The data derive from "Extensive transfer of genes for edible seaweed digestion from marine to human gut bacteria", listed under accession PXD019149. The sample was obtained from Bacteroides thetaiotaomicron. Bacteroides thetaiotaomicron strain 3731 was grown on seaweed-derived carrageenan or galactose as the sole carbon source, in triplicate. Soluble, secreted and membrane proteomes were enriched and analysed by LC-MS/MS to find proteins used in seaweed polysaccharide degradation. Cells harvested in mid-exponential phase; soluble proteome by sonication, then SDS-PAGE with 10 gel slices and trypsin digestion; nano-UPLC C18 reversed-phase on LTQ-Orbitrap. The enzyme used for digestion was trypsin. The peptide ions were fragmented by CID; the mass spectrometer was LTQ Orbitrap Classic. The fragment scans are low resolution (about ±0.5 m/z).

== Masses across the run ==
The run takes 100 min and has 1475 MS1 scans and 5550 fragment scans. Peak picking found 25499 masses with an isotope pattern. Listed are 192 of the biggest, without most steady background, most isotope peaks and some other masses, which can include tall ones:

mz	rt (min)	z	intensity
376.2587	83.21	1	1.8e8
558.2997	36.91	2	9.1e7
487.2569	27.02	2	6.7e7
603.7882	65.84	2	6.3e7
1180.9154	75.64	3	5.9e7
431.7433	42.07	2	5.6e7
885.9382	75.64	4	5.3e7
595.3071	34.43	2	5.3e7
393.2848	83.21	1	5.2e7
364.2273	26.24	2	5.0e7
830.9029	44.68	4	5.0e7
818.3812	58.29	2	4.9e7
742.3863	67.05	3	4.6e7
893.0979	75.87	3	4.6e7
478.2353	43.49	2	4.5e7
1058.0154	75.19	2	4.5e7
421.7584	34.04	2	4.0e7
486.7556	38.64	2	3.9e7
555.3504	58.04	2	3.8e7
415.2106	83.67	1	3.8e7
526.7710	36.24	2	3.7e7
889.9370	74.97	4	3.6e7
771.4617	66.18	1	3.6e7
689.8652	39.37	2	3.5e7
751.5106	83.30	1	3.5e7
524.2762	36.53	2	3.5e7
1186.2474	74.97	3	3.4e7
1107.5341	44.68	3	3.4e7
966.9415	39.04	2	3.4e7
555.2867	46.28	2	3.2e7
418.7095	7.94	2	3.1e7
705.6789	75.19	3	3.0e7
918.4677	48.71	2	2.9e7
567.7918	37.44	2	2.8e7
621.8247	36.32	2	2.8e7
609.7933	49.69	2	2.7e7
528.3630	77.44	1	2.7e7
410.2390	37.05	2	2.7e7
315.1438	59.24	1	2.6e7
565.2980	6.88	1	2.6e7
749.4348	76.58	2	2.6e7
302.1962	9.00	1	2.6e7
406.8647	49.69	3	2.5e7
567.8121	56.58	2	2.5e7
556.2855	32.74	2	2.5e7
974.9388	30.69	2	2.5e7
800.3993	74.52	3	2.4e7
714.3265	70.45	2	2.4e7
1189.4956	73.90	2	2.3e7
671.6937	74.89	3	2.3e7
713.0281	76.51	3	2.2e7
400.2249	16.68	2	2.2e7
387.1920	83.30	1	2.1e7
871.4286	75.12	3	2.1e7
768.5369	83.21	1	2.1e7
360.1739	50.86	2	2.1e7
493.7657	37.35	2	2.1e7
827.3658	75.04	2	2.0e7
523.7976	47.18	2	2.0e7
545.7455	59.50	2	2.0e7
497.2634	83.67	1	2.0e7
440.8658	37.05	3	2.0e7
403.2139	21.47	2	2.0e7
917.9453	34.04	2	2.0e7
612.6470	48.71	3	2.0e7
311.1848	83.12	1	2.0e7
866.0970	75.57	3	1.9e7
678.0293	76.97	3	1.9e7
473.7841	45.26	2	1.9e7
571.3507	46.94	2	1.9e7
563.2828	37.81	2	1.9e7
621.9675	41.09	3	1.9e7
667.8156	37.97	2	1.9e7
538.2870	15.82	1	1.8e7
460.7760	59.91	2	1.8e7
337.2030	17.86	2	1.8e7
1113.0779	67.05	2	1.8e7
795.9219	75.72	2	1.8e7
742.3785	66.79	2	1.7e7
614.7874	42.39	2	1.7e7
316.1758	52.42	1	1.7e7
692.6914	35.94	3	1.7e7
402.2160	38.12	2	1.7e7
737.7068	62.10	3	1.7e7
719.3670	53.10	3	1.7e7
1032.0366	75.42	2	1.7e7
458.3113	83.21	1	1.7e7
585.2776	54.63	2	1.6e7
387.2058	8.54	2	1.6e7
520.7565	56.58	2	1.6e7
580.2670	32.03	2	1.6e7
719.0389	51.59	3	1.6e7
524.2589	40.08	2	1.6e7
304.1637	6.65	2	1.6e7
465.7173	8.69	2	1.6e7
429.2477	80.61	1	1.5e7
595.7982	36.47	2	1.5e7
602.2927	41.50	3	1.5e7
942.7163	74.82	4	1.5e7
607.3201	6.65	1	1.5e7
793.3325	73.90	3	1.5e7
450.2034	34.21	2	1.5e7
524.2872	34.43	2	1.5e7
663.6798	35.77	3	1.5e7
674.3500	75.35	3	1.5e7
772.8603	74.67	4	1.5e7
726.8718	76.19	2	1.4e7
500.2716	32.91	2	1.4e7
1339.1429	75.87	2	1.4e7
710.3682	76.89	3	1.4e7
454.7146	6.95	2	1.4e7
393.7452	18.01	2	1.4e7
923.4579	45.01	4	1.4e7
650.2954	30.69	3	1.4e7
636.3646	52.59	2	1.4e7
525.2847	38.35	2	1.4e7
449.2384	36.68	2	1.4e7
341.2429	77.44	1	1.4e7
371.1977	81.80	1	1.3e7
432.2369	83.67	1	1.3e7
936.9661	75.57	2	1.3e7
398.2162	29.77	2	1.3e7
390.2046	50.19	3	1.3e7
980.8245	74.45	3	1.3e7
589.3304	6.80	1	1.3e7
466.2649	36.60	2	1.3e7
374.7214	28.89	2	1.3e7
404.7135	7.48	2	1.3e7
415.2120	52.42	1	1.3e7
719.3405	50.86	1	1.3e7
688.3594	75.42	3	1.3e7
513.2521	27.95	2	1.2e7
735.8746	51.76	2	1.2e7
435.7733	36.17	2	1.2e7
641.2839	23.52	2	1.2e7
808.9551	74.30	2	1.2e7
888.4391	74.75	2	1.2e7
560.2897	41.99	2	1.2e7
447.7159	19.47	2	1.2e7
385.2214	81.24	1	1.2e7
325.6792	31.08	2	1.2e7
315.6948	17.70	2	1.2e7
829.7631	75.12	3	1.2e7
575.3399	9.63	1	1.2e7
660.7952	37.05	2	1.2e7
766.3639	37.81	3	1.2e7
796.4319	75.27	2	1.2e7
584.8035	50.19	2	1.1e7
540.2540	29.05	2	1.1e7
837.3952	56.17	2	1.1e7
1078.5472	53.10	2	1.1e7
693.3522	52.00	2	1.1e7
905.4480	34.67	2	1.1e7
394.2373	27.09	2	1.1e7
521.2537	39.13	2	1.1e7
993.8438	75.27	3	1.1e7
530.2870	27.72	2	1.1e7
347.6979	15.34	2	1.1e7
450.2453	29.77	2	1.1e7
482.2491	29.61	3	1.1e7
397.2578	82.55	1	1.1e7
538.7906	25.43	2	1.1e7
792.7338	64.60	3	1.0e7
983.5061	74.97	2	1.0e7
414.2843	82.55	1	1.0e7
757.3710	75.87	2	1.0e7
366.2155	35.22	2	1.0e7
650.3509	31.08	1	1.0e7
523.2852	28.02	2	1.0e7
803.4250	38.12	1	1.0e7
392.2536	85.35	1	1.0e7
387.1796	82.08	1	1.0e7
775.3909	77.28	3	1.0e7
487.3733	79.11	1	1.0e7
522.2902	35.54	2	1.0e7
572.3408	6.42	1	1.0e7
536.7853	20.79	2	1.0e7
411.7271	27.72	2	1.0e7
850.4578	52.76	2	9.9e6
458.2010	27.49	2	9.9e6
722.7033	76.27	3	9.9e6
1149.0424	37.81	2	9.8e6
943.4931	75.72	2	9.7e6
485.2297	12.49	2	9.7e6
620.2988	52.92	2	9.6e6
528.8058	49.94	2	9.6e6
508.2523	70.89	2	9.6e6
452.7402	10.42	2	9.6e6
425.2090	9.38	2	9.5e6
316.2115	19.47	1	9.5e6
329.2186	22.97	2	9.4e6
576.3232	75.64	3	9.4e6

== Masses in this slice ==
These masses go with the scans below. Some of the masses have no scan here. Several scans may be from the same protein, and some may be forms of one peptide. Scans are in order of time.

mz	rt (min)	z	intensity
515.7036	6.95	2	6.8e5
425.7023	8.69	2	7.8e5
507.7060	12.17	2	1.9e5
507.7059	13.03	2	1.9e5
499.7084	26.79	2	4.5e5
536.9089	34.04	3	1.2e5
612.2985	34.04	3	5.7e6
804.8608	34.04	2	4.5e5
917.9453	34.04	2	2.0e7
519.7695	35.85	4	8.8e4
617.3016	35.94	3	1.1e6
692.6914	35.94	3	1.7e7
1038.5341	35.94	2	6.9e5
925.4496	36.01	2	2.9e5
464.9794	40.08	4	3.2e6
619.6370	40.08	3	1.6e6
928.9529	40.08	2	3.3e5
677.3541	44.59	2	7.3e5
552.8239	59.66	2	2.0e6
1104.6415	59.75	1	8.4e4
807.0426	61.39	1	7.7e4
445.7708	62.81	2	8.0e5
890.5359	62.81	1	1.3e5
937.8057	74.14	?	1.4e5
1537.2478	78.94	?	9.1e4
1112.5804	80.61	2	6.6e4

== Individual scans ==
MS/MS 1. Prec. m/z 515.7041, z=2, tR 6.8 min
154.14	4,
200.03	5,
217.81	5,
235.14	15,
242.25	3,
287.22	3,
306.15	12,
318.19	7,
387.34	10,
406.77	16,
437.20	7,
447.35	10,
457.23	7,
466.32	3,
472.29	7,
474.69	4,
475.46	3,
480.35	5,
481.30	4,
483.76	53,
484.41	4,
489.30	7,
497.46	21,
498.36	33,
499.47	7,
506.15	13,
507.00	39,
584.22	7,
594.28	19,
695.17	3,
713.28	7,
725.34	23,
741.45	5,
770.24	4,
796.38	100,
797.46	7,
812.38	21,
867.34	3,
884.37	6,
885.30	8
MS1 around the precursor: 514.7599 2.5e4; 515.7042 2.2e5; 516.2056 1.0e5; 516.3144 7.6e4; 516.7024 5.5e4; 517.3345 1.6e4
Possible identities:
1) SM(ox)AMM(ox)EGNK | secure, 98%
Fragment ions:
235.14 b2
306.15 b3
318.19 y3
437.20 b4
447.35 y4
472.29 y8^2
507.00 precursor-H2O^2
584.22 b5
594.28 y5
695.17 b6-H2O
713.28 b6
725.34 y6
770.24 b7
796.38 y7
797.46 y7 13C
867.34 b8-NH3
884.37 b8

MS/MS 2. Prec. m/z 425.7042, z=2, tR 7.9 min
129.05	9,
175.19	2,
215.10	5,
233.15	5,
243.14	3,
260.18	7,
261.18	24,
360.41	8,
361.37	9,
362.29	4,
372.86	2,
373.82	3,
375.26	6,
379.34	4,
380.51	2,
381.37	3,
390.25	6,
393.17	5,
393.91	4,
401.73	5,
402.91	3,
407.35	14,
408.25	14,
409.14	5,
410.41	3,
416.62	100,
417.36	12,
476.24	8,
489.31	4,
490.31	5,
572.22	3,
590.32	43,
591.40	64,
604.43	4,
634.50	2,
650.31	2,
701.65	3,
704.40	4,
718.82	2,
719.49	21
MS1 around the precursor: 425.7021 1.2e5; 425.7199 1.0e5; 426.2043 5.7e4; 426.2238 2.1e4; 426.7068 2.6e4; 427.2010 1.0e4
Possible identities:
1) METVENK | favoured, 75%
2) METQN(deam)VK | outside chance, 10%
Another sequence also explains some of the peaks.
Fragment ions for the first candidate:
129.05 y1-H2O
233.15 a2
261.18 y2 or b2
360.41 y6^2
390.25 y3
416.62 precursor-H2O^2
489.31 y4
590.32 y5
704.40 b6
719.49 y6

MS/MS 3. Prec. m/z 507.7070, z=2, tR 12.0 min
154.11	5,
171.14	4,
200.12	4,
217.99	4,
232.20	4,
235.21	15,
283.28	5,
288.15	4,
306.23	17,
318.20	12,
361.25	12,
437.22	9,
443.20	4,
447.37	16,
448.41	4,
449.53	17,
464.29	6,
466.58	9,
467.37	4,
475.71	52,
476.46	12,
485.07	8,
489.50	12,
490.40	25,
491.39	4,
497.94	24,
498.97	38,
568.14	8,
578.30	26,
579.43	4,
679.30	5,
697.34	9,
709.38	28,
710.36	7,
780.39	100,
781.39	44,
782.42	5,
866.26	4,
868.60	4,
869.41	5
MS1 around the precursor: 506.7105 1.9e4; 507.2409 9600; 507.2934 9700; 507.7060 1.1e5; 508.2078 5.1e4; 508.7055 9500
Against scan 1, this peptide measures about 15.99 Da lighter. The peaks in common include that scan's b2, b3, b4, y3 and y4. Moved by the same mass: scan 1's b5 to 568.14, b6 to 697.34, y5 to 578.30, y6 to 709.38, y7 to 780.39.
Possible identities:
1) SM(ox)AMMEGNK | secure, 99%
Fragment ions:
235.21 b2
288.15 b3-H2O
306.23 b3
318.20 y3
437.22 b4
447.37 y4
448.41 y4 13C
464.29 y8^2
498.97 precursor-H2O^2
568.14 b5
578.30 y5
579.43 y5 13C
679.30 b6-H2O
697.34 b6
709.38 y6
710.36 y6 13C
780.39 y7
781.39 y7 13C

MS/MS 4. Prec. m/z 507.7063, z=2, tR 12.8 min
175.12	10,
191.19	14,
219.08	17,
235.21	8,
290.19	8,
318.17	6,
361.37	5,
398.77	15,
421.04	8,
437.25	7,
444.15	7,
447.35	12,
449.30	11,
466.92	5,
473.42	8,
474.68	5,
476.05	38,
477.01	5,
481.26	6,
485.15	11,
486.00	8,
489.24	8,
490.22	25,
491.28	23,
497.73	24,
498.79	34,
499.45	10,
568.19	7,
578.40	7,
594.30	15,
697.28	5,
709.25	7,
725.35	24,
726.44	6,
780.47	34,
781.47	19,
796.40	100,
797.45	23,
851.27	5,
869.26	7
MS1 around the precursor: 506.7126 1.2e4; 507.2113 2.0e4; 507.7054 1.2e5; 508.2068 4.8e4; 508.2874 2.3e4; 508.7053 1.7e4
Same precursor as scan 3. A modification may sit on another residue here, which would move the fragments between the two sites. Recurring here: scan 3's b5, b6, y3 and y4.
Possible identities:
1) SMAMM(ox)EGNK | favoured, 70%
2) SMAM(ox)MEGNK | outside chance, 30%
Same sequence; the site is what is uncertain.
Fragment ions for the first candidate:
191.19 a2
219.08 b2
290.19 b3
318.17 y3
398.77 y7^2
447.35 y4
498.79 precursor-H2O^2
568.19 b5
594.30 y5
697.28 b6
725.35 y6
726.44 y6 13C
796.40 y7
797.45 y7 13C
851.27 b8-NH3

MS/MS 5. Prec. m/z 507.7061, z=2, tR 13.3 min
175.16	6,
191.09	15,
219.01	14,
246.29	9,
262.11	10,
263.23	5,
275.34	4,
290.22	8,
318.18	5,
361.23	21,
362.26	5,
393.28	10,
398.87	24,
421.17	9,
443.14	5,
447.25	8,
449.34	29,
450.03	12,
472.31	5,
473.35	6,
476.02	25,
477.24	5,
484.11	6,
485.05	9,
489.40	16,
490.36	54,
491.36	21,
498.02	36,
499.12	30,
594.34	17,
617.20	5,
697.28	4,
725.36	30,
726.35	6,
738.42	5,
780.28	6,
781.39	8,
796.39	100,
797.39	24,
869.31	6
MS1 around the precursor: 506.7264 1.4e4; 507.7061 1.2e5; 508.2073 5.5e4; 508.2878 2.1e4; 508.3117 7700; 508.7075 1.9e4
Same precursor as scan 3. A modification may sit on another residue here, which would move the fragments between the two sites. Recurring here: that scan's b6, y3 and y4.
Possible identities:
1) SMAMM(ox)EGNK | secure, 98%
Fragment ions:
191.09 a2
219.01 b2
262.11 a3
290.22 b3
318.18 y3
398.87 y7^2
421.17 b4
447.25 y4
594.34 y5
697.28 b6
725.36 y6
796.39 y7
797.39 y7 13C

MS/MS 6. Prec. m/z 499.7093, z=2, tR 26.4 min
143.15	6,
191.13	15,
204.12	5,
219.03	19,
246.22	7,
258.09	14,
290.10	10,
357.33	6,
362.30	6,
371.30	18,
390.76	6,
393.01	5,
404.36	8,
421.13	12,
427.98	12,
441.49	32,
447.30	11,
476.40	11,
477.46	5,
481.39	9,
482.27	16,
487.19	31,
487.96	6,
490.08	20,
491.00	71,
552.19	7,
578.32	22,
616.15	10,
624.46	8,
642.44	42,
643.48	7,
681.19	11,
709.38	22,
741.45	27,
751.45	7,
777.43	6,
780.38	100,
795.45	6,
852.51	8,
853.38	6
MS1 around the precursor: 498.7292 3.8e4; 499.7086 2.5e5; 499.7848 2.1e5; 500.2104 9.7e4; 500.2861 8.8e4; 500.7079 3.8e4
Compared with scan 5, the neutral mass is about 15.99 Da lighter. The peaks in common include that scan's b2, b3, b4 and y4. Moved by the same mass, divided by the ion's charge: scan 5's b6 to 681.19, y5 to 578.32, y6 to 709.38, y7 to 780.38, y7^2 to 390.76.
Possible identities:
1) SMAMMEGNK | secure, 99%
Fragment ions:
191.13 a2
219.03 b2
290.10 b3
390.76 y7^2
421.13 b4
447.30 y4
491.00 precursor-H2O^2
552.19 b5
578.32 y5
681.19 b6
709.38 y6
780.38 y7

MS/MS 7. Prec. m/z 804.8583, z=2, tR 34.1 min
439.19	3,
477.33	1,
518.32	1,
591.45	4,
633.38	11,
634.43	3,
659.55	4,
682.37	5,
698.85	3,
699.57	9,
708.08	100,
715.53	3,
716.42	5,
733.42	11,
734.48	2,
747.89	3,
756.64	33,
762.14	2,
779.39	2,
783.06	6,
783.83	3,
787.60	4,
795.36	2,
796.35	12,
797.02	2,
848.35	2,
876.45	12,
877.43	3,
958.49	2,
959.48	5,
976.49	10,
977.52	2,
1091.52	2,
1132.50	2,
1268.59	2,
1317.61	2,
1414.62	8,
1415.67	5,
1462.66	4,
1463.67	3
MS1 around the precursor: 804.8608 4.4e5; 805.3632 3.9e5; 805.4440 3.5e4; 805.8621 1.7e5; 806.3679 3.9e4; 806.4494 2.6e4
Possible identities:
1) PPPPEDQDQQNTDK | secure, 99%
Fragment ions:
477.33 y4
518.32 b5
633.38 b6
634.43 b6 13C
659.55 y11^2
698.85 y12-H2O^2
708.08 y12^2
715.53 y6-H2O
716.42 y6-NH3
733.42 y6
734.48 y6 13C
756.64 y13^2
876.45 b8
877.43 b8 13C
958.49 y8-H2O
959.48 y8-NH3
976.49 y8
977.52 y8 13C
1091.52 y9
1132.50 b10
1317.61 y11
1414.62 y12
1415.67 y12 13C
1462.66 b13
1463.67 b13 13C

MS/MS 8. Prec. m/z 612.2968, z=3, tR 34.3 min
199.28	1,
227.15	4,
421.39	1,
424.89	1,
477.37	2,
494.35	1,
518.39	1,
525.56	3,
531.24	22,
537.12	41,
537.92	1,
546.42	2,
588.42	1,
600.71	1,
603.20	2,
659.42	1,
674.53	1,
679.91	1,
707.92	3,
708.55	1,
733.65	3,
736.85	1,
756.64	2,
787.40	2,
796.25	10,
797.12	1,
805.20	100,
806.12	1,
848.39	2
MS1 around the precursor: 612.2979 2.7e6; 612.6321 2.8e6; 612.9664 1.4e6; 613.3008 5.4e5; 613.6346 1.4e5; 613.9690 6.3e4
Possible identities:
1) LLPPPPEDQDQQNTDK | secure, 99%
Fragment ions:
227.15 b2
707.92 y12^2
733.65 y6
787.40 b14^2
796.25 y14-H2O^2
805.20 y14^2

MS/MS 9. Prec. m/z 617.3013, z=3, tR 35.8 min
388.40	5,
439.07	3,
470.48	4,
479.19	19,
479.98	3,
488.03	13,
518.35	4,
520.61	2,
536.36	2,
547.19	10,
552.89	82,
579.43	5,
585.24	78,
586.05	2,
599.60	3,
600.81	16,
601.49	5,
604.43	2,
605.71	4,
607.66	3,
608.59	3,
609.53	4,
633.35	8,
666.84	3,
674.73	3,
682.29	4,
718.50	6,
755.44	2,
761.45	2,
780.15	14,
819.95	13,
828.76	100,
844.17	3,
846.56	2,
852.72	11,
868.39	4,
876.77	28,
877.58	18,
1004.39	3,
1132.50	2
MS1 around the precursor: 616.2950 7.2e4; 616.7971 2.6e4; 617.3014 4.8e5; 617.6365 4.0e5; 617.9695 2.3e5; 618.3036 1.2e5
Compared with scan 7, the neutral mass is about 241.18 Da heavier. The peaks in common include scan 7's b5, b6 and b10. Moved by the same mass, divided by the ion's charge: that scan's y4 to 718.50 (y6 here), y11^2 to 780.15 (y13^2 here), y12^2 to 828.76 (y14^2 here), y13^2 to 876.77 (y15^2 here).
Possible identities:
1) PPPPEDQDQQNTDKIK | secure, 99%
Fragment ions:
388.40 y3
479.19 y8-H2O^2 or y8-NH3^2
488.03 y8^2
518.35 b5
552.89 y14^3
585.24 y15^3
604.43 y5
609.53 y10^2
633.35 b6
666.84 y11^2
718.50 y6
761.45 b7
780.15 y13^2
828.76 y14^2
846.56 y7
852.72 b15^2
876.77 y15^2
1004.39 b9
1132.50 b10

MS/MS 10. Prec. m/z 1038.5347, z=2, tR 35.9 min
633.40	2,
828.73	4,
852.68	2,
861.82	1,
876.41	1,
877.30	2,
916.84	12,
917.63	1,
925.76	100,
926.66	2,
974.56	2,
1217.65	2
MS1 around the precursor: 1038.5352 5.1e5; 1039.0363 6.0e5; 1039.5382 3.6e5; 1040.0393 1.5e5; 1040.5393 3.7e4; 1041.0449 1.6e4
Against scan 8, this peptide measures about 241.19 Da heavier. Shifted by that mass, divided by the ion's charge: scan 8's y6 to 974.56 (y8 here), y12^2 to 828.73 (y14^2 here), y14^2 to 925.76 (y16^2 here).
Possible identities:
1) LLPPPPEDQDQQNTDKIK | probable, 90%
Fragment ions:
828.73 y14^2
916.84 y16-H2O^2 or y16-NH3^2
925.76 y16^2
974.56 y8

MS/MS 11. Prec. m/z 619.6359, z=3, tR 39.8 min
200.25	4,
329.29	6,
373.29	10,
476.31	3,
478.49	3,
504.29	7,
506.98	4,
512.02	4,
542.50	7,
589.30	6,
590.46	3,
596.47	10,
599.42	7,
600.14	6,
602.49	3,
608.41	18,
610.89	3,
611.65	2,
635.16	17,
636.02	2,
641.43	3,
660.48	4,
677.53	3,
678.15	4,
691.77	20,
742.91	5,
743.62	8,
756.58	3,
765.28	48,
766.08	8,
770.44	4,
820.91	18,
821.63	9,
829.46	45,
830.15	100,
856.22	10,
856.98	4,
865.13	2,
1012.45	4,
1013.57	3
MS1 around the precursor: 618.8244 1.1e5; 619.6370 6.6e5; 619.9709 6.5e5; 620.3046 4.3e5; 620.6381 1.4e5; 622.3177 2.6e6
Possible identities:
1) AKEFIANAGNAEHMPEK | secure, 99%
Fragment ions:
200.25 b2
329.29 b3
373.29 y3
476.31 b4
478.49 y8^2
504.29 y4
506.98 y9^2
542.50 y10^2
589.30 b5
599.42 y11^2
635.16 y12^2
641.43 y5
660.48 b6
677.53 b13^2
691.77 y13^2
742.91 b14^2
765.28 y14^2
770.44 y6
829.46 y15^2
856.22 b16^2
1012.45 y9
1013.57 y9 13C

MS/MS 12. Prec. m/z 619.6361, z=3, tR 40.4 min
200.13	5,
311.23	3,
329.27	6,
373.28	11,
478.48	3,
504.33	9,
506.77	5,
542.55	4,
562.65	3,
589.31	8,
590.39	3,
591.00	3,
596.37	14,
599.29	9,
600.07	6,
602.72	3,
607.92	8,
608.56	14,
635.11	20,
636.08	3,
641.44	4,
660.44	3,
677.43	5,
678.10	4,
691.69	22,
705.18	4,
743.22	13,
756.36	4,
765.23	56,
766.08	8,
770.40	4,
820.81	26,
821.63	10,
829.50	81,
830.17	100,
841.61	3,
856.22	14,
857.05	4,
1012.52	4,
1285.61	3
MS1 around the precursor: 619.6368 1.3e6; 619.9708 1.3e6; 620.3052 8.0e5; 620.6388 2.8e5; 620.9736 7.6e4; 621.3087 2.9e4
Same precursor as scan 11. Recurring here: scan 11's y9, y9^2, y10^2, y11^2, y12^2, y13^2, y14^2 and y15^2.
Possible identities:
1) AKEFIANAGNAEHMPEK | secure, 99%
Fragment ions:
200.13 b2
311.23 b3-H2O
329.27 b3
373.28 y3
478.48 y8^2
504.33 y4
506.77 y9^2
542.55 y10^2
589.31 b5
590.39 b5 13C
596.37 y16^3
599.29 y11^2
635.11 y12^2
641.44 y5
660.44 b6
677.43 b13^2
691.69 y13^2
743.22 b14^2
765.23 y14^2
770.40 y6
820.81 y15-H2O^2 or y15-NH3^2
829.50 y15^2
856.22 b16^2
1012.52 y9

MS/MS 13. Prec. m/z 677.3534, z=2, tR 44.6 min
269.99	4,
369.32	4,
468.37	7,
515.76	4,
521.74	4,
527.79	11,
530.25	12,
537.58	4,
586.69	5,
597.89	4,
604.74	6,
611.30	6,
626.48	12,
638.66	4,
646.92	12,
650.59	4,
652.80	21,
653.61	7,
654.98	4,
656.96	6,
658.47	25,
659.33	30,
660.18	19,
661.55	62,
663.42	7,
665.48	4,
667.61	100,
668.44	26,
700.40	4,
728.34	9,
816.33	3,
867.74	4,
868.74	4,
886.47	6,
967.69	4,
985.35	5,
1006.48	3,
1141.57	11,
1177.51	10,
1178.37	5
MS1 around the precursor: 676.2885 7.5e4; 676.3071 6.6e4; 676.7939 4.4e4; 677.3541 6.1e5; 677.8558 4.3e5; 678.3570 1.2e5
Possible identities:
1) VISGEEIGTVVHN | secure, 99%
Fragment ions:
269.99 y2
369.32 y3
527.79 y10^2
626.48 y6
700.40 a7
728.34 b7
886.47 b9
967.69 b10-H2O
985.35 b10
1141.57 y11

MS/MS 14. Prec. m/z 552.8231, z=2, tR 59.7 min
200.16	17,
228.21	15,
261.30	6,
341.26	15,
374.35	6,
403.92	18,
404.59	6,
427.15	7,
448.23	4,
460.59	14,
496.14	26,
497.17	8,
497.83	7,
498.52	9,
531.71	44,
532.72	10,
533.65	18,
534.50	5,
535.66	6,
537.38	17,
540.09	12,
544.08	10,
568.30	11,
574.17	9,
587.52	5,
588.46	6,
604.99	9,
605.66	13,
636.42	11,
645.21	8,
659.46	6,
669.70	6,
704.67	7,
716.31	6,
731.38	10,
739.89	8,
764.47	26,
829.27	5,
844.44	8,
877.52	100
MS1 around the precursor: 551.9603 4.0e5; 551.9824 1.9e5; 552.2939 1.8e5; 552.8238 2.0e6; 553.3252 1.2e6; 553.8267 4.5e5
Possible identities:
1) NILQVYLNK | secure, 99%
Fragment ions:
200.16 a2
228.21 b2
261.30 y2
341.26 b3
374.35 y3
496.14 y8^2
537.38 y4
544.08 precursor-H2O^2
568.30 b5
636.42 y5
731.38 b6
764.47 y6
844.44 b7
877.52 y7

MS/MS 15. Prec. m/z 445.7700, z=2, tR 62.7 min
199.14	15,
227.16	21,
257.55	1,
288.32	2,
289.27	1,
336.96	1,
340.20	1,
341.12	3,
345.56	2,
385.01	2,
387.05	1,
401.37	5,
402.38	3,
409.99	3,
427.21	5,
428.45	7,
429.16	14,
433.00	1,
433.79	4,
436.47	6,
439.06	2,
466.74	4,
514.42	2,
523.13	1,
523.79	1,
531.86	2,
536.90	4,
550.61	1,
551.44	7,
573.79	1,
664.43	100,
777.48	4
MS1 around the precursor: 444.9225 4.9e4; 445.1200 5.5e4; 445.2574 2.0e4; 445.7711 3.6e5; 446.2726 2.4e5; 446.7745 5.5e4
Possible identities:
1) LLLDFAAK | secure, 99%
Fragment ions:
199.14 a2
227.16 b2
436.47 y4
551.44 y5
664.43 y6
777.48 y7

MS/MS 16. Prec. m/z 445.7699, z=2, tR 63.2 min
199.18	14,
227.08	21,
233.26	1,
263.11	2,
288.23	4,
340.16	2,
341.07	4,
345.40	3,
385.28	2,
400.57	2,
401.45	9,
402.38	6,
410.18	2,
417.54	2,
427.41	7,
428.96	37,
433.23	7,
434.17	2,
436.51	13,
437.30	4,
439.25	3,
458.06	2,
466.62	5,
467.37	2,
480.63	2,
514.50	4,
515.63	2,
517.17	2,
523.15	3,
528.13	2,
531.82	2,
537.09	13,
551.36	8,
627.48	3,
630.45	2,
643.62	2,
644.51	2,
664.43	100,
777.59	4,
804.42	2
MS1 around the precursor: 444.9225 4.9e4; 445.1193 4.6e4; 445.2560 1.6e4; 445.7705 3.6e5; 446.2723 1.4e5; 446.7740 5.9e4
Same precursor as scan 15. Shared peaks include scan 15's b2, y4, y5, y6 and y7.
Possible identities:
1) LLLDFAAK | probable, 95%
Fragment ions:
199.18 a2
227.08 b2
427.41 a4
436.51 y4
551.36 y5
664.43 y6
777.59 y7

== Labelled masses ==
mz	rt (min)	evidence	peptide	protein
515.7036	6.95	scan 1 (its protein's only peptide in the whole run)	SM(ox)AMM(ox)EGNK	DUF975 family protein (A0A7J5JUP2) (rests on one peptide)
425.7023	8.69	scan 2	METVENK (uncertain)	Peptidyl-prolyl cis-trans isomerase (A0A6A2JHP0), if the peptide is right
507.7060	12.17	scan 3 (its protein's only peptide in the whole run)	SM(ox)AMMEGNK	DUF975 family protein (A0A7J5JUP2) (rests on one peptide)
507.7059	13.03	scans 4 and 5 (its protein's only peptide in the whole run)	SMAMM(ox)EGNK	DUF975 family protein (A0A7J5JUP2) (rests on one peptide)
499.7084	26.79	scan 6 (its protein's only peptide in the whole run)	SMAMMEGNK	DUF975 family protein (A0A7J5JUP2) (rests on one peptide)
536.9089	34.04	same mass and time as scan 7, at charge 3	PPPPEDQDQQNTDK	Biopolymer transport protein ExbD/TolR (A0A139JTP0)
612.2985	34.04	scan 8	LLPPPPEDQDQQNTDK	Biopolymer transport protein ExbD/TolR (A0A139JTP0)
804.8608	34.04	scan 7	PPPPEDQDQQNTDK	Biopolymer transport protein ExbD/TolR (A0A139JTP0)
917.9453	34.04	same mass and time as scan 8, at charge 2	LLPPPPEDQDQQNTDK	Biopolymer transport protein ExbD/TolR (A0A139JTP0)
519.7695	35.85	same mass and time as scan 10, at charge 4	LLPPPPEDQDQQNTDKIK	Biopolymer transport protein ExbD/TolR (A0A139JTP0)
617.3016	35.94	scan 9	PPPPEDQDQQNTDKIK	Biopolymer transport protein ExbD/TolR (A0A139JTP0)
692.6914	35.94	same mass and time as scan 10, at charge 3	LLPPPPEDQDQQNTDKIK	Biopolymer transport protein ExbD/TolR (A0A139JTP0)
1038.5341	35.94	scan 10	LLPPPPEDQDQQNTDKIK	Biopolymer transport protein ExbD/TolR (A0A139JTP0)
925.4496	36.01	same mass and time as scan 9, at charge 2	PPPPEDQDQQNTDKIK	Biopolymer transport protein ExbD/TolR (A0A139JTP0)
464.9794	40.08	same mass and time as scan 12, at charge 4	AKEFIANAGNAEHMPEK	Biopolymer transport protein ExbD/TolR (A0A139JTP0)
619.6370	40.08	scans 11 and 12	AKEFIANAGNAEHMPEK	Biopolymer transport protein ExbD/TolR (A0A139JTP0)
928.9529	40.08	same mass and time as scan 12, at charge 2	AKEFIANAGNAEHMPEK	Biopolymer transport protein ExbD/TolR (A0A139JTP0)
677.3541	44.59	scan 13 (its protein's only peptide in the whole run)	VISGEEIGTVVHN	pyrH (rests on one peptide)
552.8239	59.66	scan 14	NILQVYLNK	Biopolymer transport protein ExbD/TolR (A0A139JTP0)
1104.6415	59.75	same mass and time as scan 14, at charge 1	NILQVYLNK	Biopolymer transport protein ExbD/TolR (A0A139JTP0)
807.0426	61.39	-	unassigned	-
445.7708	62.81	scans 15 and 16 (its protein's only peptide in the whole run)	LLLDFAAK	DJ-1/PfpI family protein (A0A943DMP9) (rests on one peptide)
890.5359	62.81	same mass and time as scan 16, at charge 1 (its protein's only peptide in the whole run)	LLLDFAAK	DJ-1/PfpI family protein (A0A943DMP9) (rests on one peptide)
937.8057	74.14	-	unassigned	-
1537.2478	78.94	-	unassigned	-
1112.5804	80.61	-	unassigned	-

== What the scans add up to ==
- Scans 7, 8, 9, 10, 11, 12 and 14: 6 peptides of Biopolymer transport protein ExbD/TolR (BatF92_33550, A0A139JTP0). These scans cover residues 42-59, 62-70 and 90-106 of its 197 residues.